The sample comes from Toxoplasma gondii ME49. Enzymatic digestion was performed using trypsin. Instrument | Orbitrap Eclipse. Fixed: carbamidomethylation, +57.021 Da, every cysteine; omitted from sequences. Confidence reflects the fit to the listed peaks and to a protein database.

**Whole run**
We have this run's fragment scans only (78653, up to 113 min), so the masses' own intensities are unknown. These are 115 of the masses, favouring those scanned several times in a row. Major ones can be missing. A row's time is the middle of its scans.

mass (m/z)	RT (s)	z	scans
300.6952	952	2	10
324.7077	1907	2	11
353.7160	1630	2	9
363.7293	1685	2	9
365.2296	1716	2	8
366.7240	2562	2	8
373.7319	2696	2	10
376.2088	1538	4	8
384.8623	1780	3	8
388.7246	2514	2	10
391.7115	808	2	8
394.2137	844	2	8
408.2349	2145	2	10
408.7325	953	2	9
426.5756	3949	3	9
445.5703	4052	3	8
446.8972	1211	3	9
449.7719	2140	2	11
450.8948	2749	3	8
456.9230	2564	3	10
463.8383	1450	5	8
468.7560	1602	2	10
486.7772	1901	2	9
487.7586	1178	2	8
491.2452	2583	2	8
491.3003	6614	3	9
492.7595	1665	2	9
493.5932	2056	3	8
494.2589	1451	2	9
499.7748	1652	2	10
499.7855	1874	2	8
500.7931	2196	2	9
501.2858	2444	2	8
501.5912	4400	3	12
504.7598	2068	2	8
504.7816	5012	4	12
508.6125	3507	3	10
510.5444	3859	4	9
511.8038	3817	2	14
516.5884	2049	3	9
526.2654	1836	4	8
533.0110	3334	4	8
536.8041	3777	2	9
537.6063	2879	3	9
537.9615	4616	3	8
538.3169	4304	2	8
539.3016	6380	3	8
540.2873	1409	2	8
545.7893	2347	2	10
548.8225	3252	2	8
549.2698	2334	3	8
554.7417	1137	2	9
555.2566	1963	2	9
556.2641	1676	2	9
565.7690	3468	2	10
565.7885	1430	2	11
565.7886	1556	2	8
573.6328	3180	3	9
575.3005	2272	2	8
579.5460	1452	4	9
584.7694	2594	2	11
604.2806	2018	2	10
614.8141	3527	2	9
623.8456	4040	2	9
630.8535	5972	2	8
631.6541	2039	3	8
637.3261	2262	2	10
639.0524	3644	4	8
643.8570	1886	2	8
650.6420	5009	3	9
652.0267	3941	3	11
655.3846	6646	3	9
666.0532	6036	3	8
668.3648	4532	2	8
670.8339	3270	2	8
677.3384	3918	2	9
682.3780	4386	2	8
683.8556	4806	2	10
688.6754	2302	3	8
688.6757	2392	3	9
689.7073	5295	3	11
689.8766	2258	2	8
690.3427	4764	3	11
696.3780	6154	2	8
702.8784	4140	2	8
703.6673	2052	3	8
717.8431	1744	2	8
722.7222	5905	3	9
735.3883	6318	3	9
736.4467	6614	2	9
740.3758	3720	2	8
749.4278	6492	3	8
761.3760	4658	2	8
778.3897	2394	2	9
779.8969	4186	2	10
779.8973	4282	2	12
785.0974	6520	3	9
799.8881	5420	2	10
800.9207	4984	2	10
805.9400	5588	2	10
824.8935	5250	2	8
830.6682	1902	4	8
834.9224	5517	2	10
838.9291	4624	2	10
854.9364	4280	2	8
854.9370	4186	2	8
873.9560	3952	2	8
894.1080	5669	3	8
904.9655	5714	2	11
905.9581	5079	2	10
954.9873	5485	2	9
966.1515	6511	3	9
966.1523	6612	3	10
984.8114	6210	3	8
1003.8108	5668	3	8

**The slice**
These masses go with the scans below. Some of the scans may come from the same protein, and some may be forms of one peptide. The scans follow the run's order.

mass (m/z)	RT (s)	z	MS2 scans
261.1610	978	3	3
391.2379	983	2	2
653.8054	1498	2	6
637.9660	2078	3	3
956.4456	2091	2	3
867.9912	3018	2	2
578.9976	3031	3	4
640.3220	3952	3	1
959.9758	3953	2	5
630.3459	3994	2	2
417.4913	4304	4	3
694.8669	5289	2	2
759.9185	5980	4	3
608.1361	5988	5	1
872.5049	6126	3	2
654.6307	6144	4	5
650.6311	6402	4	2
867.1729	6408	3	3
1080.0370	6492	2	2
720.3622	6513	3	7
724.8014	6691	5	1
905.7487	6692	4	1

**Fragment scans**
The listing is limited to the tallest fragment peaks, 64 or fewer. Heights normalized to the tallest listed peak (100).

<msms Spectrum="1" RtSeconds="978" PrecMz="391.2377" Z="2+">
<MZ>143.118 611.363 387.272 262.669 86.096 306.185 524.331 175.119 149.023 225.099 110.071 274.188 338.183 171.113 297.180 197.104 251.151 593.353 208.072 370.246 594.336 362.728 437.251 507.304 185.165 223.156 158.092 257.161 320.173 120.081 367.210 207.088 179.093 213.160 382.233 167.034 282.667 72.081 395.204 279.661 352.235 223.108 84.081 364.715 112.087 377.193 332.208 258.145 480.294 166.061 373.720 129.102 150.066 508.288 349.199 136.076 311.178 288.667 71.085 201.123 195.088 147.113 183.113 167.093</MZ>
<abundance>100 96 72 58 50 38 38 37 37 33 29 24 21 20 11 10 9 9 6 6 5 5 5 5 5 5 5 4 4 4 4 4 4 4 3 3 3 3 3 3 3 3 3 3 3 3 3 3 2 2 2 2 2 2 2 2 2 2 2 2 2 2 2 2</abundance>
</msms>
Identified fragments:
m/z 175.119: y1 +R
m/z 274.188: y2 +V
m/z 387.272: y3 +L
m/z 524.331: y4 +H
m/z 262.669: y4 2+
m/z 611.363: y5 +S
m/z 306.185: y5 2+
m/z 362.728: y6 2+ +L
m/z 171.113: b2 +GL
m/z 258.145: b3 +S
m/z 395.204: b4 +H
m/z 508.288: b5 +L
m/z 158.092: y1-NH3
m/z 257.161: y2-NH3
m/z 370.246: y3-NH3
m/z 507.304: y4-NH3
m/z 593.353: y5-H2O
m/z 594.336: y5-NH3
m/z 297.180: y5-H2O 2+
m/z 377.193: b4-H2O
m/z 143.118: a2
m/z 367.210: a4
m/z 480.294: a5
m/z 382.233: precursor-H2O 2+
m/z 183.113: int(LS-H2O)
m/z 185.165: int(LV-CO)
m/z 197.104: int(SH-CO)
m/z 201.123: int(LS)
m/z 207.088: int(SH-H2O)
m/z 213.160: int(LV)
m/z 223.156: int(HL-CO)
m/z 225.099: int(SH)
m/z 251.151: int(HL)
m/z 320.173: int(LSH-H2O)
m/z 338.183: int(LSH)
m/z 437.251: int(SHLV)
m/z 72.081: Imm-V
m/z 86.096: Imm-L/I
m/z 110.071: Imm-H
m/z 112.087: Imm-R-NH3
Best match: GLSHLVR
P(correct): 99%

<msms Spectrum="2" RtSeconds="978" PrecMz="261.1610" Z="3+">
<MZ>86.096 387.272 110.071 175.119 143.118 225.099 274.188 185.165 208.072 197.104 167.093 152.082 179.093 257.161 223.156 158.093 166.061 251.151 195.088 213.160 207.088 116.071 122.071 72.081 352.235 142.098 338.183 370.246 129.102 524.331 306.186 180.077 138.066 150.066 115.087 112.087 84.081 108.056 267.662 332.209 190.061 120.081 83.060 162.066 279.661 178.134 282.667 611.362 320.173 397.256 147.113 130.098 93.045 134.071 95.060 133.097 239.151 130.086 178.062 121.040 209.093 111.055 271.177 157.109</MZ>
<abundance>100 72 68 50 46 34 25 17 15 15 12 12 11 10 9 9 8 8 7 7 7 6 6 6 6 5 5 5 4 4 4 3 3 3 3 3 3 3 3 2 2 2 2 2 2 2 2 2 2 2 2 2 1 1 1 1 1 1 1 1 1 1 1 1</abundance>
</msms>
The same neutral mass as scan 1, at another charge and at about the same time. The peaks in common include that scan's y1, y2, y3, y4, y5 and y5 2+.
Identified fragments:
m/z 175.119: y1 +R
m/z 274.188: y2 +V
m/z 387.272: y3 +L
m/z 524.331: y4 +H
m/z 611.362: y5 +S
m/z 306.186: y5 2+
m/z 157.109: y1-H2O
m/z 158.093: y1-NH3
m/z 257.161: y2-NH3
m/z 370.246: y3-NH3
m/z 143.118: a2
m/z 185.165: int(LV-CO)
m/z 197.104: int(SH-CO)
m/z 207.088: int(SH-H2O)
m/z 213.160: int(LV)
m/z 223.156: int(HL-CO)
m/z 225.099: int(SH)
m/z 251.151: int(HL)
m/z 320.173: int(LSH-H2O)
m/z 338.183: int(LSH)
m/z 72.081: Imm-V
m/z 86.096: Imm-L/I
m/z 110.071: Imm-H
m/z 112.087: Imm-R-NH3
Best match: GLSHLVR
P(correct): 99%

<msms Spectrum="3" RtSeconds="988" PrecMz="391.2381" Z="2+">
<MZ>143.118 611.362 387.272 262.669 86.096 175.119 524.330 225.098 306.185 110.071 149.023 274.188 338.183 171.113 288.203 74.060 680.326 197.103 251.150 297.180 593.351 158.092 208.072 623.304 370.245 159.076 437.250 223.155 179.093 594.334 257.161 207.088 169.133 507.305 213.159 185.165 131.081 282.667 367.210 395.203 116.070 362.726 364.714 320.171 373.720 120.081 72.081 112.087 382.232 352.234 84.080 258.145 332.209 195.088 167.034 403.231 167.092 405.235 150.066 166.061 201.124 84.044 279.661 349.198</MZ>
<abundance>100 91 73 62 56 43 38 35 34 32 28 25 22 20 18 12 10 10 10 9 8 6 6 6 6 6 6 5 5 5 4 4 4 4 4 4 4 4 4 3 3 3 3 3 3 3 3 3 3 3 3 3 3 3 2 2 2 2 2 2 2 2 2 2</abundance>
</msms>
Same neutral mass as scan 2, at another charge and at about the same time. The peaks in common include scan 2's y1, y2, y3, y4, y5 and y5 2+.
Identified fragments:
m/z 175.119: y1 +R
m/z 274.188: y2 +V
m/z 387.272: y3 +L
m/z 524.330: y4 +H
m/z 262.669: y4 2+
m/z 611.362: y5 +S
m/z 306.185: y5 2+
m/z 362.726: y6 2+ +L
m/z 171.113: b2 +GL
m/z 258.145: b3 +S
m/z 395.203: b4 +H
m/z 158.092: y1-NH3
m/z 257.161: y2-NH3
m/z 370.245: y3-NH3
m/z 507.305: y4-NH3
m/z 593.351: y5-H2O
m/z 594.334: y5-NH3
m/z 297.180: y5-H2O 2+
m/z 143.118: a2
m/z 367.210: a4
m/z 382.232: precursor-H2O 2+
m/z 185.165: int(LV-CO)
m/z 197.103: int(SH-CO)
m/z 201.124: int(LS)
m/z 207.088: int(SH-H2O)
m/z 213.159: int(LV)
m/z 223.155: int(HL-CO)
m/z 225.098: int(SH)
m/z 251.150: int(HL)
m/z 320.171: int(LSH-H2O)
m/z 338.183: int(LSH)
m/z 437.250: int(SHLV)
m/z 72.081: Imm-V
m/z 86.096: Imm-L/I
m/z 110.071: Imm-H
m/z 112.087: Imm-R-NH3
Best match: GLSHLVR
P(correct): 99%

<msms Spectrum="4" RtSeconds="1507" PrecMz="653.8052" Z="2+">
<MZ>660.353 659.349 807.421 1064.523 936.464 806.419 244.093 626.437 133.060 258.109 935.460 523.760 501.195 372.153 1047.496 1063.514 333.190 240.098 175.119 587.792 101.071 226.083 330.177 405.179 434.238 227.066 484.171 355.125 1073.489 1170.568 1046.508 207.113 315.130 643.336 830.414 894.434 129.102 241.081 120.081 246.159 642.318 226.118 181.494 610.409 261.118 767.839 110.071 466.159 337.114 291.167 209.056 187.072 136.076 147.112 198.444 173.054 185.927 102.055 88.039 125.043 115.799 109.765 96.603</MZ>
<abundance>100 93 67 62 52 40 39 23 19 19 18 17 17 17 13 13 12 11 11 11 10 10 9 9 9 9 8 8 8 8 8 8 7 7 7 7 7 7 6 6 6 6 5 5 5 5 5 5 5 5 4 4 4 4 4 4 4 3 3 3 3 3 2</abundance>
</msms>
Identified fragments:
m/z 175.119: y1 +R
m/z 246.159: y2 +A
m/z 333.190: y3 +S
m/z 434.238: y4 +T
m/z 659.349: y6 +PQ
m/z 330.177: y6 2+
m/z 806.419: y7 +F
m/z 935.460: y8 +E
m/z 1063.514: y9 +Q
m/z 244.093: b2 +DQ
m/z 372.153: b3 +Q
m/z 501.195: b4 +E
m/z 642.318: y6-NH3
m/z 226.083: b2-H2O
m/z 227.066: b2-NH3
m/z 355.125: b3-NH3
m/z 484.171: b4-NH3
m/z 88.039: a1
m/z 405.179: int(QEF)
m/z 101.071: Imm-Q
m/z 102.055: Imm-E
m/z 120.081: Imm-F
Best match: DQQEFPQTSAR
P(correct): 99%

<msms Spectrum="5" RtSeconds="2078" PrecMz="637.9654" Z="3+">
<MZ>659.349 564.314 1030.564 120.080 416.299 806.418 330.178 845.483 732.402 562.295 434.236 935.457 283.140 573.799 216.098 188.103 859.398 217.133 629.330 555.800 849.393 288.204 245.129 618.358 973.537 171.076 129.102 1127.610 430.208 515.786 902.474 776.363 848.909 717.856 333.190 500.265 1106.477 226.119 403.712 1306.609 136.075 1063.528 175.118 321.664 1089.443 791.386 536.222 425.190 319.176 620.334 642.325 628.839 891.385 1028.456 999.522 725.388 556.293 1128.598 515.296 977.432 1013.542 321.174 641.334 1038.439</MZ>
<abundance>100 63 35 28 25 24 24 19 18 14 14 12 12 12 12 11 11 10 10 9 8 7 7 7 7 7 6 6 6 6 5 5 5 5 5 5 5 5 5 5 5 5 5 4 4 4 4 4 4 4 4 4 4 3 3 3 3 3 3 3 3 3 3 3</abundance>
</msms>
Relative to scan 4, this peptide measures about 605.28 Da heavier. The peaks in common include that scan's y1, y3, y4, y6, y6 2+, y7, y8 and y9. Shifted by that mass: scan 4's b3 to 977.432 (b8 here), b4 to 1106.477 (b9 here).
Identified fragments:
m/z 175.118: y1 +R
m/z 333.190: y3 +SA
m/z 434.236: y4 +T
m/z 562.295: y5 +Q
m/z 659.349: y6 +P
m/z 330.178: y6 2+
m/z 806.418: y7 +F
m/z 403.712: y7 2+
m/z 935.457: y8 +E
m/z 1063.528: y9 +Q
m/z 1306.609: y11 +DQ
m/z 717.856: y12 2+ +K
m/z 791.386: y13 2+ +F
m/z 848.909: y14 2+ +D
m/z 216.098: b2 +NT
m/z 425.190: b7 2+
m/z 977.432: b8 +Q
m/z 1106.477: b9 +E
m/z 641.334: y6-H2O
m/z 642.325: y6-NH3
m/z 321.174: y6-H2O 2+
m/z 321.664: y6-NH3 2+
m/z 1089.443: b9-NH3
m/z 188.103: a2
m/z 226.119: int(PQ)
m/z 120.080: Imm-F
Best match: NTDFKDQQEFPQTSAR
P(correct): 99%
Probable second peptide in the scan: FPGQLNSDLRK [z=2] - b2 245.129, y3 416.299, b4 430.208, y5 618.358, y6 732.402, y7 845.483, b8 859.398, y9 1030.564

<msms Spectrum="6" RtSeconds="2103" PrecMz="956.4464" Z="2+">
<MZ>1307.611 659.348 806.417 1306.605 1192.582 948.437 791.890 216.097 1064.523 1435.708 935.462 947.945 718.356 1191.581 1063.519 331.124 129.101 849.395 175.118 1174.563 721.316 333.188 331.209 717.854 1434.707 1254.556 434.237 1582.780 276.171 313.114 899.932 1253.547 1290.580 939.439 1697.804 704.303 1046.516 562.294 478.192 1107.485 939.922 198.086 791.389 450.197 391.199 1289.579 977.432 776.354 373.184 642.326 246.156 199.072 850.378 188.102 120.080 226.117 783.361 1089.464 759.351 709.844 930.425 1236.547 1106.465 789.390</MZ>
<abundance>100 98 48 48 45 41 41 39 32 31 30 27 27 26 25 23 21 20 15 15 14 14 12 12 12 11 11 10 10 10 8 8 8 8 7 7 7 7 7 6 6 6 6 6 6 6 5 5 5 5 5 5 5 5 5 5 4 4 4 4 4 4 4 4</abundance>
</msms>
The same neutral mass as scan 5, in a different charge state and at about the same time. Shared peaks include that scan's y5, y6, y7, y8, y9, y11, y12 2+ and y13 2+.
Identified fragments:
m/z 175.118: y1 +R
m/z 246.156: y2 +A
m/z 333.188: y3 +S
m/z 434.237: y4 +T
m/z 562.294: y5 +Q
m/z 659.348: y6 +P
m/z 806.417: y7 +F
m/z 935.462: y8 +E
m/z 1063.519: y9 +Q
m/z 1191.581: y10 +Q
m/z 1306.605: y11 +D
m/z 1434.707: y12 +K
m/z 717.854: y12 2+
m/z 791.389: y13 2+ +F
m/z 216.097: b2 +NT
m/z 331.124: b3 +D
m/z 478.192: b4 +F
m/z 721.316: b6 +KD
m/z 977.432: b8 +QQ
m/z 1106.465: b9 +E
m/z 1253.547: b10 +F
m/z 642.326: y6-NH3
m/z 789.390: y7-NH3
m/z 1174.563: y10-NH3
m/z 1289.579: y11-NH3
m/z 198.086: b2-H2O
m/z 199.072: b2-NH3
m/z 313.114: b3-H2O
m/z 1089.464: b9-NH3
m/z 188.102: a2
m/z 450.197: a4
m/z 947.945: precursor-NH3 2+
m/z 226.117: int(PQ)
m/z 276.171: int(FK)
m/z 391.199: int(DFK)
m/z 120.080: Imm-F
m/z 1064.523: y9 isotope
m/z 1254.556: b10 isotope
m/z 1290.580: y11-NH3 isotope
Best match: NTDFKDQQEFPQTSAR
P(correct): 99%

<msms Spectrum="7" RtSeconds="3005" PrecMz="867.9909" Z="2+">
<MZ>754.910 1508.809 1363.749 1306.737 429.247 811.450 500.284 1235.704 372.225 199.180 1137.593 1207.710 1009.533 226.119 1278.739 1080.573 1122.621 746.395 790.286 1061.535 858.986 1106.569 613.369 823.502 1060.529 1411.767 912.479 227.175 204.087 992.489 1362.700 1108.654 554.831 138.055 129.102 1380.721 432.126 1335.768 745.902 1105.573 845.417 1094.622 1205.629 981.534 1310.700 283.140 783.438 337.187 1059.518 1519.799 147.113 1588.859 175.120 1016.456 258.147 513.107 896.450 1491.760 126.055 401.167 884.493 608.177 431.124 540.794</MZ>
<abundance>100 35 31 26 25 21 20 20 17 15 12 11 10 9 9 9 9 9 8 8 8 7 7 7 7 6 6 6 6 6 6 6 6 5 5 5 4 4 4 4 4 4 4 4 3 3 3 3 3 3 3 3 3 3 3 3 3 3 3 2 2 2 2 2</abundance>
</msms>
Identified fragments:
m/z 147.113: y1 +K
m/z 372.225: y3 +PQ
m/z 429.247: y4 +G
m/z 500.284: y5 +A
m/z 613.369: y6 +I
m/z 823.502: y8 +PL
m/z 1108.654: y10 +RE
m/z 554.831: y10 2+
m/z 1310.700: y12 +SD
m/z 1411.767: y13 +T
m/z 1508.809: y14 +P
m/z 754.910: y14 2+
m/z 811.450: y15 2+ +L
m/z 227.175: b2 +IL
m/z 783.438: b7
m/z 912.479: b8 +E
m/z 1009.533: b9 +P
m/z 1122.621: b10 +L
m/z 1235.704: b11 +I
m/z 1306.737: b12 +A
m/z 1363.749: b13 +G
m/z 1588.859: b15 +PQ
m/z 129.102: y1-H2O
m/z 258.147: y2-NH3
m/z 745.902: y14-H2O 2+
m/z 746.395: y14-NH3 2+
m/z 199.180: a2
m/z 981.534: a9
m/z 1094.622: a10
m/z 1207.710: a11
m/z 1278.739: a12
m/z 1335.768: a13
m/z 858.986: precursor-H2O 2+
m/z 226.119: int(PQ)
m/z 283.140: int(GPQ)
m/z 401.167: int(PTSD)
Best match: ILPTSDREPLIAGPQK
P(correct): 99%

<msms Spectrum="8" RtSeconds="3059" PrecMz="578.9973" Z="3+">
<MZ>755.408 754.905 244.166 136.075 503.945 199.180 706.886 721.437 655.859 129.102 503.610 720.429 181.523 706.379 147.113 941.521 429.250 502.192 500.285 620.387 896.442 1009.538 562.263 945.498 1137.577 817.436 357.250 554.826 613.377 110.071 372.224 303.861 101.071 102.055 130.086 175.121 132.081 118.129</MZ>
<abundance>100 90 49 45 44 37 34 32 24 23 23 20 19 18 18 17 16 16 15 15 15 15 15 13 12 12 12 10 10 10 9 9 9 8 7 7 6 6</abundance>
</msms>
Same neutral mass as scan 7, in a different charge state. Shared peaks include that scan's b9, y1, y3, y4, y5, y6, y10 2+ and y14 2+.
Identified fragments:
m/z 147.113: y1 +K
m/z 372.224: y3 +PQ
m/z 429.250: y4 +G
m/z 500.285: y5 +A
m/z 613.377: y6 +I
m/z 554.826: y10 2+
m/z 655.859: y12 2+ +SD
m/z 706.379: y13 2+ +T
m/z 754.905: y14 2+ +P
m/z 503.610: y14 3+
m/z 1009.538: b9
m/z 129.102: y1-H2O
m/z 130.086: y1-NH3
m/z 199.180: a2
m/z 101.071: Imm-Q
m/z 102.055: Imm-E
m/z 755.408: y14 2+ isotope
Best match: ILPTSDREPLIAGPQK
P(correct): 99%

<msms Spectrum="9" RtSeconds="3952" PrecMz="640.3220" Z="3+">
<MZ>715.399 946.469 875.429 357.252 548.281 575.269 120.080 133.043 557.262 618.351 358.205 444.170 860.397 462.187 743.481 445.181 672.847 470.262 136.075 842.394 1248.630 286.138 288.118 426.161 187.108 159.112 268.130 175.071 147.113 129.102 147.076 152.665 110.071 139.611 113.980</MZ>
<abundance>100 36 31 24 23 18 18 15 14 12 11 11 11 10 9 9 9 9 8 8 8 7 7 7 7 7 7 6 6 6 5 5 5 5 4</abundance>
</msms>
Identified fragments:
m/z 147.113: y1 +K
m/z 357.252: y3 +PL
m/z 618.351: y6 +SSS
m/z 715.399: y7 +P
m/z 358.205: y7 2+
m/z 875.429: y8 +C
m/z 946.469: y9 +A
m/z 672.847: y13 2+
m/z 175.071: b2 +SS
m/z 462.187: b5 +GTE
m/z 575.269: b6 +I
m/z 860.397: b9 +PST
m/z 129.102: y1-H2O
m/z 444.170: b5-H2O
m/z 557.262: b6-H2O
m/z 842.394: b9-H2O
m/z 147.076: a2
m/z 268.130: int(PST-H2O)
m/z 286.138: int(PST)
m/z 288.118: int(GTE)
m/z 470.262: int(PSTLA)
m/z 133.043: Imm-C(cam)
Best match: SSGTEIPSTLACPSSSPLK
P(correct): 99%

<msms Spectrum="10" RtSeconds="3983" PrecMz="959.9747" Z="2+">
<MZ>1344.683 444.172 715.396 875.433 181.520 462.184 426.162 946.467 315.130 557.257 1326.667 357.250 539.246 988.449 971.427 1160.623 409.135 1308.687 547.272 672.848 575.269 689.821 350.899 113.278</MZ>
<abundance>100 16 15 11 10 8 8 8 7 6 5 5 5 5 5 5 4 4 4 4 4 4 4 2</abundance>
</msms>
Same neutral mass as scan 9, at another charge. Shared peaks include scan 9's b5, b6, y3, y7, y8, y9 and y13 2+.
Identified fragments:
m/z 357.250: y3 +PLK
m/z 715.396: y7
m/z 875.433: y8 +C
m/z 946.467: y9 +A
m/z 1344.683: y13
m/z 672.848: y13 2+
m/z 462.184: b5
m/z 575.269: b6 +I
m/z 1326.667: y13-H2O
m/z 315.130: b4-H2O
m/z 444.172: b5-H2O
m/z 557.257: b6-H2O
m/z 547.272: a6
Best match: SSGTEIPSTLACPSSSPLK
P(correct): 90%

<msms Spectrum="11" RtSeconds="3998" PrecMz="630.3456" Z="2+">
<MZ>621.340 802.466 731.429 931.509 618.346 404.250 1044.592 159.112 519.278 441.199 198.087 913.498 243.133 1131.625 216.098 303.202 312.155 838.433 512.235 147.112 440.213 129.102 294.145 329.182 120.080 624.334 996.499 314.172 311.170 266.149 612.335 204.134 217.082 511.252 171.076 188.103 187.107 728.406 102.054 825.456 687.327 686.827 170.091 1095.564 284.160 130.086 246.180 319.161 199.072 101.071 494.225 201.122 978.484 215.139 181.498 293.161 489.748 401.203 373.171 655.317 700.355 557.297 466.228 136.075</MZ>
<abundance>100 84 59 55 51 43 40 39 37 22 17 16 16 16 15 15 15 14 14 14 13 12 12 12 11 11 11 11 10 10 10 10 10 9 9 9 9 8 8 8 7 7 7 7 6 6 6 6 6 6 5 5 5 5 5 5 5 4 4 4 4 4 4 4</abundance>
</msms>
Identified fragments:
m/z 147.112: y1 +K
m/z 246.180: y2 +V
m/z 303.202: y3 +G
m/z 404.250: y4 +T
m/z 519.278: y5 +D
m/z 618.346: y6 +V
m/z 731.429: y7 +L
m/z 802.466: y8 +A
m/z 931.509: y9 +E
m/z 1044.592: y10 +L
m/z 1131.625: y11 +S
m/z 216.098: b2 +QS
m/z 329.182: b3 +L
m/z 129.102: y1-H2O
m/z 130.086: y1-NH3
m/z 913.498: y9-H2O
m/z 198.087: b2-H2O
m/z 199.072: b2-NH3
m/z 311.170: b3-H2O
m/z 312.155: b3-NH3
m/z 440.213: b4-H2O
m/z 441.199: b4-NH3
m/z 511.252: b5-H2O
m/z 512.235: b5-NH3
m/z 624.334: b6-H2O
m/z 838.433: b8-H2O
m/z 996.499: b10-H2O
m/z 1095.564: b11-H2O
m/z 101.071: a1
m/z 188.103: a2
m/z 621.340: precursor-H2O 2+
m/z 201.122: int(SL)
m/z 215.139: int(LE-CO)
m/z 217.082: int(DT)
m/z 243.133: int(LE)
m/z 314.172: int(LEA)
m/z 373.171: int(VDTG)
m/z 401.203: int(SLEA)
m/z 102.054: Imm-E
Best match: QSLEALVDTGVK
P(correct): 99%

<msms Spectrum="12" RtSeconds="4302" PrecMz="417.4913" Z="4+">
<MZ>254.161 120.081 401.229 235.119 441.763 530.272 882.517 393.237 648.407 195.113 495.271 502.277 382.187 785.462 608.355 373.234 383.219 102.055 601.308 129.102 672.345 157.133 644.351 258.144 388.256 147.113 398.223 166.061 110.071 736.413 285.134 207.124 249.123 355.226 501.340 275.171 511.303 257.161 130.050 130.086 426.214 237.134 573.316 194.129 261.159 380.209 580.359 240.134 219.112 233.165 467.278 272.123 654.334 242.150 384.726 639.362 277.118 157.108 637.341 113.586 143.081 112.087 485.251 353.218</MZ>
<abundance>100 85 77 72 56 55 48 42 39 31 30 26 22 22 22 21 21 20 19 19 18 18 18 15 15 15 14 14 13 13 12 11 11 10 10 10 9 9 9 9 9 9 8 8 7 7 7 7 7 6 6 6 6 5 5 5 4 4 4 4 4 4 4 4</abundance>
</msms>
Identified fragments:
m/z 147.113: y1 +K
m/z 275.171: y2 +Q
m/z 388.256: y3 +L
m/z 501.340: y4 +I
m/z 648.407: y5 +F
m/z 785.462: y6 +H
m/z 393.237: y6 2+
m/z 882.517: y7 +P
m/z 441.763: y7 2+
m/z 254.161: b2 +RP
m/z 401.229: b3 +F
m/z 530.272: b4 +E
m/z 601.308: b5 +A
m/z 672.345: b6 +A
m/z 129.102: y1-H2O
m/z 130.086: y1-NH3
m/z 257.161: y2-H2O
m/z 258.144: y2-NH3
m/z 384.726: y6-NH3 2+
m/z 237.134: b2-NH3
m/z 383.219: b3-H2O
m/z 654.334: b6-H2O
m/z 373.234: a3
m/z 502.277: a4
m/z 573.316: a5
m/z 644.351: a6
m/z 143.081: int(AA)
m/z 207.124: int(PH-CO)
m/z 233.165: int(FI-CO)
m/z 235.119: int(PH)
m/z 242.150: int(LQ)
m/z 249.123: int(FE-CO)
m/z 261.159: int(FI)
m/z 272.123: int(EAA)
m/z 277.118: int(FE)
m/z 285.134: int(HF)
m/z 353.218: int(AAIP)
m/z 382.187: int(PHF)
m/z 495.271: int(IPHF)
m/z 511.303: int(HFIL)
m/z 608.355: int(PHFIL)
m/z 736.413: int(PHFILQ)
m/z 102.055: Imm-E
m/z 110.071: Imm-H
m/z 112.087: Imm-R-NH3
m/z 120.081: Imm-F
Best match: RPFEAAIPHFILQK
P(correct): 99%

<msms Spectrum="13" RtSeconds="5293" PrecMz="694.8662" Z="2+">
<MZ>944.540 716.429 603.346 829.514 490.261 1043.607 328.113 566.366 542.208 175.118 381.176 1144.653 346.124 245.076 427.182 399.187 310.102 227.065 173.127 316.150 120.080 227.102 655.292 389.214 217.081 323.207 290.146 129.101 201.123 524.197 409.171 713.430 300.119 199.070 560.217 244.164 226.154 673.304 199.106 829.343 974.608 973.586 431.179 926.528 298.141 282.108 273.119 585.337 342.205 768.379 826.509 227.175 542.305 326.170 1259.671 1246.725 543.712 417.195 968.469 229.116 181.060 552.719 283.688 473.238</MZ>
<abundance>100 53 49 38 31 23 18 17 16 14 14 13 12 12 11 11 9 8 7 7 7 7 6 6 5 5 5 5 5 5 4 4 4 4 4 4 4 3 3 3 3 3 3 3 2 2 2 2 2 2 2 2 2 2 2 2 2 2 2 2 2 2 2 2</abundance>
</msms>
Identified fragments:
m/z 175.118: y1 +R
m/z 290.146: y2 +D
m/z 389.214: y3 +V
m/z 490.261: y4 +T
m/z 603.346: y5 +L
m/z 716.429: y6 +L
m/z 829.514: y7 +L
m/z 944.540: y8 +D
m/z 1043.607: y9 +V
m/z 1144.653: y10 +T
m/z 1259.671: y11 +D
m/z 245.076: b2 +ED
m/z 346.124: b3 +T
m/z 560.217: b5 +VD
m/z 673.304: b6 +L
m/z 273.119: y2-NH3
m/z 473.238: y4-NH3
m/z 585.337: y5-H2O
m/z 926.528: y8-H2O
m/z 227.065: b2-H2O
m/z 328.113: b3-H2O
m/z 427.182: b4-H2O
m/z 542.208: b5-H2O
m/z 655.292: b6-H2O
m/z 768.379: b7-H2O
m/z 217.081: a2
m/z 173.127: int(TV-CO)
m/z 201.123: int(TV)
m/z 227.175: int(LL)
m/z 229.116: int(DL)
m/z 298.141: int(DTV-H2O)
m/z 316.150: int(DTV)
m/z 342.205: int(DLL)
m/z 431.179: int(DTVD)
Best match: EDTVDLLLTVDR
P(correct): 99%

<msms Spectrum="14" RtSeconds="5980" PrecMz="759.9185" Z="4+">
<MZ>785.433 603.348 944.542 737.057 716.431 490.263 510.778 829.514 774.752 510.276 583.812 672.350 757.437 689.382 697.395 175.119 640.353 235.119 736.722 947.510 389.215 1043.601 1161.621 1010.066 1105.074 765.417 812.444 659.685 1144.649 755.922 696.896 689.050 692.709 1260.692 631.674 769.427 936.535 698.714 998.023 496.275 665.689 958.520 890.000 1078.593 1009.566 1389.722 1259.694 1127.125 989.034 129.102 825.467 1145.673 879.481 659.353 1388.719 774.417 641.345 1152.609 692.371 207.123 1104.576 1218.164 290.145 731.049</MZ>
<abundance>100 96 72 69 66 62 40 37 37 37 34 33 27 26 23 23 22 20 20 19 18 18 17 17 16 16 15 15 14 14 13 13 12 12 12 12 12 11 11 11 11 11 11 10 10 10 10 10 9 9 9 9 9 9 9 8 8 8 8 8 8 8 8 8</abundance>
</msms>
Relative to scan 13, the neutral mass is about 1647.93 Da heavier. The peaks in common include that scan's y4, y5, y6, y7, y8, y9, y10 and y11.
Identified fragments:
m/z 175.119: y1 +R
m/z 290.145: y2 +D
m/z 389.215: y3 +V
m/z 490.263: y4 +T
m/z 603.348: y5 +L
m/z 716.431: y6 +L
m/z 829.514: y7 +L
m/z 944.542: y8 +D
m/z 1043.601: y9 +V
m/z 1144.649: y10 +T
m/z 1259.694: y11 +D
m/z 1388.719: y12 +E
m/z 879.481: y15 2+ +LQK
m/z 1009.566: y17 2+ +FI
m/z 672.350: b6
m/z 785.433: b7 +I
m/z 510.276: b9 2+ +PH
m/z 583.812: b10 2+ +F
m/z 640.353: b11 2+ +I
m/z 696.896: b12 2+ +L
m/z 631.674: b16 3+
m/z 1104.576: b19 2+ +TVD
m/z 736.722: b19 3+
m/z 774.417: b20 3+ +L
m/z 1152.609: b20-NH3 2+
m/z 757.437: a7
m/z 207.123: int(PH-CO)
m/z 235.119: int(PH)
m/z 510.778: b9 2+ isotope
m/z 1010.066: y17 2+ isotope
m/z 1105.074: b19 2+ isotope
m/z 1260.692: y11 isotope
m/z 1389.722: y12 isotope
Best match: RPFEAAIPHFILQKEDTVDLLLTVDR
P(correct): 99%

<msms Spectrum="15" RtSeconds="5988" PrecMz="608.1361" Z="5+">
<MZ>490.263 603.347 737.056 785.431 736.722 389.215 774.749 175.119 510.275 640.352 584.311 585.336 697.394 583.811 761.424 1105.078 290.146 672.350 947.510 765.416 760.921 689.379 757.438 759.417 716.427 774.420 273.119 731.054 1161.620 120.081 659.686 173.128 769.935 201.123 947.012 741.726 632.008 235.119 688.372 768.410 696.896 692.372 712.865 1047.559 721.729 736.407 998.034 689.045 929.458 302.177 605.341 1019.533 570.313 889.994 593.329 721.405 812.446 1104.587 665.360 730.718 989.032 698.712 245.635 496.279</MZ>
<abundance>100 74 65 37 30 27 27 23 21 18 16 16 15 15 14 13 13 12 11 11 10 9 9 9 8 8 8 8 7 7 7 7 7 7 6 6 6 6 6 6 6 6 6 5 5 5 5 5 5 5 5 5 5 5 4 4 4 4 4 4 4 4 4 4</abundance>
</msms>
Same neutral mass as scan 14, at another charge and at about the same time. Recurring here: scan 14's b19 3+, b20 3+, y1, y2, y3, y4, y5 and y6.
Identified fragments:
m/z 175.119: y1 +R
m/z 290.146: y2 +D
m/z 389.215: y3 +V
m/z 490.263: y4 +T
m/z 245.635: y4 2+
m/z 603.347: y5 +L
m/z 302.177: y5 2+
m/z 716.427: y6 +L
m/z 672.350: b6
m/z 785.431: b7 +I
m/z 1019.533: b9 +PH
m/z 510.275: b9 2+
m/z 583.811: b10 2+ +F
m/z 640.352: b11 2+ +I
m/z 696.896: b12 2+ +L
m/z 760.921: b13 2+ +Q
m/z 593.329: b15 3+ +KE
m/z 947.012: b16 2+ +D
m/z 665.360: b17 3+ +T
m/z 1104.587: b19 2+ +VD
m/z 736.722: b19 3+
m/z 774.420: b20 3+ +L
m/z 273.119: y2-NH3
m/z 585.336: y5-H2O
m/z 768.410: b7-NH3
m/z 688.372: b12-NH3 2+
m/z 757.438: a7
m/z 173.128: int(TV-CO)
m/z 201.123: int(TV)
m/z 235.119: int(PH)
m/z 120.081: Imm-F
m/z 584.311: b10 2+ isotope
m/z 737.056: b19 3+ isotope
m/z 761.424: b13 2+ isotope
m/z 947.510: b16 2+ isotope
Best match: RPFEAAIPHFILQKEDTVDLLLTVDR
P(correct): 99%

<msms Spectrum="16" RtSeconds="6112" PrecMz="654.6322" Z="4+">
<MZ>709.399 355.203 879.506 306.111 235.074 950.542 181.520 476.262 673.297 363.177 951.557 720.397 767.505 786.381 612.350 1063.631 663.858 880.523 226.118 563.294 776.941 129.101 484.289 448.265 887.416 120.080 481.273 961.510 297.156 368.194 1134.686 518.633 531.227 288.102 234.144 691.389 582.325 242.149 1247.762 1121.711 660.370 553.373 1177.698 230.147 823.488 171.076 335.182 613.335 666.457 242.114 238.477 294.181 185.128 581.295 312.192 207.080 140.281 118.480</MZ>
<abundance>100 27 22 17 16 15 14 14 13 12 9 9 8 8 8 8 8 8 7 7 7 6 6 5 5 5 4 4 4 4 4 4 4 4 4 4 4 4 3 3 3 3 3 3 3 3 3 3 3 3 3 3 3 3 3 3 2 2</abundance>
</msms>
Identified fragments:
m/z 234.144: y2 +SK
m/z 484.289: y4 +HI
m/z 612.350: y6 +GA
m/z 709.399: y7 +P
m/z 355.203: y7 2+
m/z 879.506: y9 +GI
m/z 950.542: y10 +A
m/z 1063.631: y11 +L
m/z 823.488: y25 3+
m/z 235.074: b2 +M[+15.9949]S
m/z 306.111: b3 +A
m/z 531.227: b5 +PQ
m/z 673.297: b7 +AA
m/z 786.381: b8 +I
m/z 613.335: b12 2+
m/z 663.858: b13 2+ +T
m/z 720.397: b14 2+ +I
m/z 776.941: b15 2+ +L
m/z 129.101: y1-H2O
m/z 691.389: y7-H2O
m/z 171.076: b2-CH4SO
m/z 242.114: b3-CH4SO
m/z 288.102: b3-H2O
m/z 207.080: a2
m/z 185.128: int(AI)
m/z 226.118: int(PQ)
m/z 230.147: int(TK)
m/z 242.149: int(LAG)
m/z 294.181: int(PLT-H2O)
m/z 297.156: int(APQ)
m/z 312.192: int(PLT)
m/z 363.177: int(PGAH)
m/z 368.194: int(APQA)
m/z 476.262: int(PGAHI)
m/z 481.273: int(PQAAI)
m/z 563.294: int(PGAHIS)
m/z 582.325: int(PQAAIT)
Best match: M[+15.9949]SAPQAAITKPLTILLAGIPGAHISK
P(correct): 99%

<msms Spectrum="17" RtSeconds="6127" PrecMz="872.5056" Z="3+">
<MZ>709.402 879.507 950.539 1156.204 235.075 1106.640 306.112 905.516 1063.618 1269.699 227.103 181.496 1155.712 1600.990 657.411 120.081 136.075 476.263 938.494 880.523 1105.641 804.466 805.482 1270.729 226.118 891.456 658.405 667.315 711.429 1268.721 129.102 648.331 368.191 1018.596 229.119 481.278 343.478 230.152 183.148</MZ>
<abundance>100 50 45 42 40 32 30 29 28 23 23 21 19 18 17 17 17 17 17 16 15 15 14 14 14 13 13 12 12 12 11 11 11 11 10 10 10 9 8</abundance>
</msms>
The same neutral mass as scan 16, at another charge and at about the same time. Recurring here: that scan's b2, b3, y7, y9, y10 and y11.
Identified fragments:
m/z 709.402: y7
m/z 879.507: y9 +GI
m/z 950.539: y10 +A
m/z 1063.618: y11 +L
m/z 1600.990: y16
m/z 1155.712: y23 2+
m/z 235.075: b2 +M[+15.9949]S
m/z 306.112: b3 +A
m/z 129.102: y1-H2O
m/z 804.466: y8-H2O
m/z 226.118: int(PQ)
m/z 230.152: int(TK)
m/z 368.191: int(APQA)
m/z 476.263: int(PGAHI)
m/z 481.278: int(PQAAI)
m/z 1156.204: y23 2+ isotope
Best match: M[+15.9949]SAPQAAITKPLTILLAGIPGAHISK
P(correct): 90%

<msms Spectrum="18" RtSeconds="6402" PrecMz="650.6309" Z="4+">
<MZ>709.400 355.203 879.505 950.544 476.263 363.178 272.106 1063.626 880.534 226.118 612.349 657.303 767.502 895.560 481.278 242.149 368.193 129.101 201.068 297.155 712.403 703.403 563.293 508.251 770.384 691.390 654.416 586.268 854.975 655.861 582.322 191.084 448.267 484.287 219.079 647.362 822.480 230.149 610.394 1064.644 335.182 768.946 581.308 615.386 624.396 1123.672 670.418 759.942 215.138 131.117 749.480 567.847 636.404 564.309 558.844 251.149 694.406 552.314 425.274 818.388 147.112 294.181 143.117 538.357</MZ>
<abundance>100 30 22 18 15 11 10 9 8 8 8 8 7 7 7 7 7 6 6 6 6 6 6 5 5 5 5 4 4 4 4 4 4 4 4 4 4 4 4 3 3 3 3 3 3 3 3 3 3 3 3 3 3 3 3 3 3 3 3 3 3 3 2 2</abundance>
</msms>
Relative to scan 17, this peptide measures about 16.00 Da lighter. The peaks in common include that scan's y7, y9, y10 and y11. Shifted by that mass: that scan's b2 to 219.079.
Identified fragments:
m/z 147.112: y1 +K
m/z 484.287: y4 +HIS
m/z 612.349: y6 +GA
m/z 709.400: y7 +P
m/z 355.203: y7 2+
m/z 822.480: y8 +I
m/z 879.505: y9 +G
m/z 950.544: y10 +A
m/z 1063.626: y11 +L
m/z 219.079: b2 +MS
m/z 586.268: b6
m/z 657.303: b7 +A
m/z 770.384: b8 +I
m/z 655.861: b13 2+
m/z 712.403: b14 2+ +I
m/z 768.946: b15 2+ +L
m/z 129.101: y1-H2O
m/z 691.390: y7-H2O
m/z 201.068: b2-H2O
m/z 272.106: b3-H2O
m/z 703.403: b14-H2O 2+
m/z 759.942: b15-H2O 2+
m/z 191.084: a2
m/z 215.138: int(IT)
m/z 226.118: int(PQ)
m/z 230.149: int(TK)
m/z 242.149: int(LAG)
m/z 251.149: int(HI)
m/z 297.155: int(APQ)
m/z 363.178: int(PGAH)
m/z 368.193: int(APQA)
m/z 425.274: int(PLTI)
m/z 476.263: int(PGAHI)
m/z 481.278: int(PQAAI)
m/z 538.357: int(PLTIL)
m/z 563.293: int(PGAHIS)
m/z 582.322: int(PQAAIT)
Best match: MSAPQAAITKPLTILLAGIPGAHISK
P(correct): 99%

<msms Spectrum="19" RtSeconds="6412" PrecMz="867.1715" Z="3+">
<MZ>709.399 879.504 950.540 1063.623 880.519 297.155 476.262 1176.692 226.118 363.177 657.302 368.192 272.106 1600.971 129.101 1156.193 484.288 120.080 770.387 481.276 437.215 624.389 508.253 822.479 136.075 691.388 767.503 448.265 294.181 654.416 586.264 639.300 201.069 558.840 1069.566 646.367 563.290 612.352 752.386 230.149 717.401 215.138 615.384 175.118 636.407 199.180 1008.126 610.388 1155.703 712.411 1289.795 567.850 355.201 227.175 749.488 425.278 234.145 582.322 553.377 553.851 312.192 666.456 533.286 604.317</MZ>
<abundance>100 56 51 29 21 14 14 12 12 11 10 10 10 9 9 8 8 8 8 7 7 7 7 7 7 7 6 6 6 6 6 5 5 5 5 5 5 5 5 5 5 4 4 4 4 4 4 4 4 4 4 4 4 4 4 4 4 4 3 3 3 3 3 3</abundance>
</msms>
Same neutral mass as scan 18, at another charge and at about the same time. The peaks in common include scan 18's y4, y6, y7, y7 2+, y8, y9, y10 and y11.
Identified fragments:
m/z 234.145: y2 +SK
m/z 484.288: y4 +HI
m/z 612.352: y6 +GA
m/z 709.399: y7 +P
m/z 355.201: y7 2+
m/z 822.479: y8 +I
m/z 879.504: y9 +G
m/z 950.540: y10 +A
m/z 1063.623: y11 +L
m/z 1289.795: y13 +IL
m/z 1600.971: y16 +PLT
m/z 1155.703: y23 2+
m/z 586.264: b6
m/z 657.302: b7 +A
m/z 770.387: b8 +I
m/z 129.101: y1-H2O
m/z 691.388: y7-H2O
m/z 201.069: b2-H2O
m/z 272.106: b3-H2O
m/z 880.519: b18-H2O 2+
m/z 199.180: int(IL-CO)
m/z 215.138: int(IT)
m/z 226.118: int(PQ)
m/z 227.175: int(IL)
m/z 230.149: int(TK)
m/z 294.181: int(PLT-H2O)
m/z 297.155: int(APQ)
m/z 312.192: int(PLT)
m/z 363.177: int(PGAH)
m/z 368.192: int(APQA)
m/z 425.278: int(PLTI)
m/z 476.262: int(PGAHI)
m/z 481.276: int(PQAAI)
m/z 563.290: int(PGAHIS)
m/z 582.322: int(PQAAIT)
Best match: MSAPQAAITKPLTILLAGIPGAHISK
P(correct): 99%

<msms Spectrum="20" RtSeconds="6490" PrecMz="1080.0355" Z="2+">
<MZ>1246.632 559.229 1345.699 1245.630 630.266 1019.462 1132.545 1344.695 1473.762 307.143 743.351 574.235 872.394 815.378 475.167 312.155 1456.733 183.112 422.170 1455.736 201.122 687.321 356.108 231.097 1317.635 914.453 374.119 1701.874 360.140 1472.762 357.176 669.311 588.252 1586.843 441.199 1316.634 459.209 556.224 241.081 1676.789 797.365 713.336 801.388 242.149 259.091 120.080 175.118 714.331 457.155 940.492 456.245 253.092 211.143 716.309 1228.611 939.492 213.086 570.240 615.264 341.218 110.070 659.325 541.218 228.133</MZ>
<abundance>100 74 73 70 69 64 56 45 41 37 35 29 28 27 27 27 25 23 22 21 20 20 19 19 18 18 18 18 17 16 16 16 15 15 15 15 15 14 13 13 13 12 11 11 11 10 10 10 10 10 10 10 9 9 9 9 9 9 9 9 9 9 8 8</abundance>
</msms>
Identified fragments:
m/z 307.143: y2 +CK
m/z 422.170: y3 +D
m/z 559.229: y4 +H
m/z 630.266: y5 +A
m/z 743.351: y6 +I
m/z 872.394: y7 +E
m/z 1019.462: y8 +F
m/z 1132.545: y9 +L
m/z 1245.630: y10 +L
m/z 1344.695: y11 +V
m/z 1472.762: y12 +Q
m/z 201.122: b2 +VT
m/z 459.209: b4 +EE
m/z 574.235: b5 +D
m/z 687.321: b6 +L
m/z 815.378: b7 +Q
m/z 914.453: b8 +V
m/z 541.218: y4-H2O
m/z 1228.611: y10-NH3
m/z 1455.736: y12-NH3
m/z 183.112: b2-H2O
m/z 312.155: b3-H2O
m/z 441.199: b4-H2O
m/z 556.224: b5-H2O
m/z 669.311: b6-H2O
m/z 797.365: b7-H2O
m/z 659.325: a6
m/z 213.086: int(TE-H2O)
m/z 228.133: int(QV)
m/z 231.097: int(TE)
m/z 241.081: int(EE-H2O)
m/z 242.149: int(LQ)
m/z 253.092: int(HD)
m/z 259.091: int(EE)
m/z 341.218: int(LQV)
m/z 356.108: int(EED-H2O)
m/z 357.176: int(DLQ)
m/z 360.140: int(TEE)
m/z 374.119: int(EED)
m/z 456.245: int(DLQV)
m/z 475.167: int(TEED)
m/z 110.070: Imm-H
m/z 120.080: Imm-F
m/z 1246.632: y10 isotope
m/z 1345.699: y11 isotope
m/z 1456.733: y12-NH3 isotope
Best match: VTEEDLQVLLFEIAHDCK
P(correct): 99%

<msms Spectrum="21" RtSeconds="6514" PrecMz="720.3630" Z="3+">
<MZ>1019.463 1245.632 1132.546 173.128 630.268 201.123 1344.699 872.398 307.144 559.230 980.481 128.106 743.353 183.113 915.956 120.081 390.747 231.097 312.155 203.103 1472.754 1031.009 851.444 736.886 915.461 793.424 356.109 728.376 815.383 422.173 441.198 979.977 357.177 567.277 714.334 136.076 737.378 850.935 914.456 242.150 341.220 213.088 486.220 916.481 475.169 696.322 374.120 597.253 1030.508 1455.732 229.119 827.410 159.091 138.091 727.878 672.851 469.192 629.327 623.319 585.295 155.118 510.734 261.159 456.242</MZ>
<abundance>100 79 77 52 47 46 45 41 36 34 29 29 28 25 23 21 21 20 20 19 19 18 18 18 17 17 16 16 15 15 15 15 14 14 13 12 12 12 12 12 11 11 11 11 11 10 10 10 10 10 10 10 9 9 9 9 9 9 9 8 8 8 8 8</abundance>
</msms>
The same neutral mass as scan 20, in a different charge state and at about the same time. The peaks in common include that scan's y5, y6, y7, y8, y9, y10, y11 and y12.
Identified fragments:
m/z 307.144: y2 +CK
m/z 422.173: y3 +D
m/z 559.230: y4 +H
m/z 630.268: y5 +A
m/z 743.353: y6 +I
m/z 872.398: y7 +E
m/z 1019.463: y8 +F
m/z 1132.546: y9 +L
m/z 1245.632: y10 +L
m/z 623.319: y10 2+
m/z 1344.699: y11 +V
m/z 672.851: y11 2+
m/z 1472.754: y12 +Q
m/z 736.886: y12 2+
m/z 793.424: y13 2+ +L
m/z 850.935: y14 2+ +D
m/z 915.461: y15 2+ +E
m/z 979.977: y16 2+ +E
m/z 1030.508: y17 2+ +T
m/z 201.123: b2 +VT
m/z 815.383: b7
m/z 914.456: b8 +V
m/z 1455.732: y12-NH3
m/z 727.878: y12-H2O 2+
m/z 728.376: y12-NH3 2+
m/z 183.113: b2-H2O
m/z 312.155: b3-H2O
m/z 441.198: b4-H2O
m/z 173.128: a2
m/z 203.103: int(TE-CO)
m/z 213.088: int(TE-H2O)
m/z 229.119: int(DL)
m/z 231.097: int(TE)
m/z 242.150: int(LQ)
m/z 261.159: int(LF)
m/z 341.220: int(LQV)
m/z 356.109: int(EED-H2O)
m/z 357.177: int(DLQ)
m/z 374.120: int(EED)
m/z 475.169: int(TEED)
m/z 486.220: int(EDLQ)
m/z 120.081: Imm-F
m/z 851.444: y14 2+ isotope
m/z 915.956: y15 2+ isotope
m/z 980.481: y16 2+ isotope
m/z 1031.009: y17 2+ isotope
Best match: VTEEDLQVLLFEIAHDCK
P(correct): 99%

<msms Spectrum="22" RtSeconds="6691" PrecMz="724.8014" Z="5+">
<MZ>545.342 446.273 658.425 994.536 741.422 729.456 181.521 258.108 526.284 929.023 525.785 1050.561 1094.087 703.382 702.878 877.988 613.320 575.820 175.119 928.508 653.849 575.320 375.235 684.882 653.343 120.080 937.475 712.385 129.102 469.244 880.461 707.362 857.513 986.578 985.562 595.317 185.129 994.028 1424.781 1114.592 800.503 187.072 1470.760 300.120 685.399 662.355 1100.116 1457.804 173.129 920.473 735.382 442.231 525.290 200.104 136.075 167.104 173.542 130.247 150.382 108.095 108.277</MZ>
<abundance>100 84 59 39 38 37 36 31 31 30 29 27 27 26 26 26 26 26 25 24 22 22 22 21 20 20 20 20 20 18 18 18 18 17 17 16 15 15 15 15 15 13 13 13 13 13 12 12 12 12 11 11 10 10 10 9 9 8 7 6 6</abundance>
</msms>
Identified fragments:
m/z 175.119: y1 +R
m/z 375.235: y3 +VT
m/z 446.273: y4 +A
m/z 545.342: y5 +V
m/z 658.425: y6 +L
m/z 729.456: y7 +A
m/z 800.503: y8 +A
m/z 857.513: y9 +G
m/z 985.562: y11 +GA
m/z 1457.804: y15
m/z 880.461: b8
m/z 937.475: b9 +G
m/z 469.244: b9 2+
m/z 1050.561: b10 +L
m/z 525.785: b10 2+
m/z 575.320: b11 2+ +V
m/z 662.355: b13 2+ +SS
m/z 653.343: b13-H2O 2+
m/z 702.878: b14-H2O 2+
m/z 703.382: b14-NH3 2+
m/z 185.129: int(AL)
m/z 187.072: int(DA)
m/z 200.104: int(AGA)
m/z 300.120: int(PDS)
m/z 613.320: int(PDSSIL)
m/z 120.080: Imm-F
m/z 526.284: b10 2+ isotope
m/z 575.820: b11 2+ isotope
m/z 653.849: b13-H2O 2+ isotope
Best match: DKHDASLLGLVSSVPDSSILKPEFVGAGAALVAVTR
P(correct): 90%

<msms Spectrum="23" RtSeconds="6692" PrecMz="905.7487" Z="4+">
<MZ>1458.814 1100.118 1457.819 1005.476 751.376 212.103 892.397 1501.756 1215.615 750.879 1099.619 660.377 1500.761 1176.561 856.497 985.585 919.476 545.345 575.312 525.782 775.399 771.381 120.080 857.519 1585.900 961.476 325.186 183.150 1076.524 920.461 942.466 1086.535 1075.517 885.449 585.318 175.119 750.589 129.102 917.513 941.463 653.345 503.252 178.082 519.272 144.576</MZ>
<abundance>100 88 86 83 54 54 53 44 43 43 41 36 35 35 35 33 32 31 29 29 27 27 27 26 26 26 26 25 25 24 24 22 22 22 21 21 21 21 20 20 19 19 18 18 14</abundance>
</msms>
Same neutral mass as scan 22, at another charge and at about the same time. Recurring here: that scan's b10 2+, b11 2+, y1, y5, y9 and y15.
Identified fragments:
m/z 175.119: y1 +R
m/z 545.345: y5
m/z 857.519: y9
m/z 985.585: y11 +GA
m/z 1457.819: y15
m/z 1585.900: y16 +K
m/z 1099.619: y22 2+
m/z 525.782: b10 2+
m/z 575.312: b11 2+ +V
m/z 919.476: b9-H2O
m/z 920.461: b9-NH3
m/z 653.345: b13-H2O 2+
m/z 120.080: Imm-F
m/z 1100.118: y22 2+ isotope
m/z 1458.814: y15 isotope
Best match: DKHDASLLGLVSSVPDSSILKPEFVGAGAALVAVTR
P(correct): 90%

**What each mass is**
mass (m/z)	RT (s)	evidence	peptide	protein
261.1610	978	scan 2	GLSHLVR	Rhoptry protein ROP15 (A0A7J6KEX9)
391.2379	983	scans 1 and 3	GLSHLVR	Rhoptry protein ROP15 (A0A7J6KEX9)
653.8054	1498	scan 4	DQQEFPQTSAR	Rhoptry protein ROP15 (A0A7J6KEX9)
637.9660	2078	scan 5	NTDFKDQQEFPQTSAR	Rhoptry protein ROP15 (A0A7J6KEX9)
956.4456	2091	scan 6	NTDFKDQQEFPQTSAR	Rhoptry protein ROP15 (A0A7J6KEX9)
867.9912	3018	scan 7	ILPTSDREPLIAGPQK	Rhoptry protein ROP15 (A0A7J6KEX9)
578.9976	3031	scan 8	ILPTSDREPLIAGPQK	Rhoptry protein ROP15 (A0A7J6KEX9)
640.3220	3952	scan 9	SSGTEIPSTLACPSSSPLK	Rhoptry protein ROP15 (A0A7J6KEX9)
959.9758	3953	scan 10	SSGTEIPSTLACPSSSPLK	Rhoptry protein ROP15 (A0A7J6KEX9)
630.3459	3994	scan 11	QSLEALVDTGVK	Rhoptry protein ROP15 (A0A7J6KEX9)
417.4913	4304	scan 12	RPFEAAIPHFILQK	Rhoptry protein ROP15 (A0A7J6KEX9)
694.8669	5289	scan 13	EDTVDLLLTVDR	Rhoptry protein ROP15 (A0A7J6KEX9)
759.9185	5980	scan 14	RPFEAAIPHFILQKEDTVDLLLTVDR	Rhoptry protein ROP15 (A0A7J6KEX9)
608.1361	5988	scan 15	RPFEAAIPHFILQKEDTVDLLLTVDR	Rhoptry protein ROP15 (A0A7J6KEX9)
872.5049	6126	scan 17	M[+15.9949]SAPQAAITKPLTILLAGIPGAHISK	Rhoptry protein ROP15 (A0A7J6KEX9)
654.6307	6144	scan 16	M[+15.9949]SAPQAAITKPLTILLAGIPGAHISK	Rhoptry protein ROP15 (A0A7J6KEX9)
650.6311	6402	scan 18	MSAPQAAITKPLTILLAGIPGAHISK	Rhoptry protein ROP15 (A0A7J6KEX9)
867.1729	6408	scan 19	MSAPQAAITKPLTILLAGIPGAHISK	Rhoptry protein ROP15 (A0A7J6KEX9)
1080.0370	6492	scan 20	VTEEDLQVLLFEIAHDCK	Rhoptry protein ROP15 (A0A7J6KEX9)
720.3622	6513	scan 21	VTEEDLQVLLFEIAHDCK	Rhoptry protein ROP15 (A0A7J6KEX9)
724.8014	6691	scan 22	DKHDASLLGLVSSVPDSSILKPEFVGAGAALVAVTR	Rhoptry protein ROP15 (A0A7J6KEX9)
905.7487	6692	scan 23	DKHDASLLGLVSSVPDSSILKPEFVGAGAALVAVTR	Rhoptry protein ROP15 (A0A7J6KEX9)

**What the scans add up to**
- Scans 1, 2, 3, 4, 5, 6, 7, 8, 9, 10, 11, 12, 13, 14, 15, 16, 17, 18, 19, 20, 21, 22 and 23: 12 peptides of Rhoptry protein ROP15 (TGRH88_008770, A0A7J6KEX9). These scans cover residues 55-73, 77-112, 121-132, 147-248 and 254-260 of its 333 residues.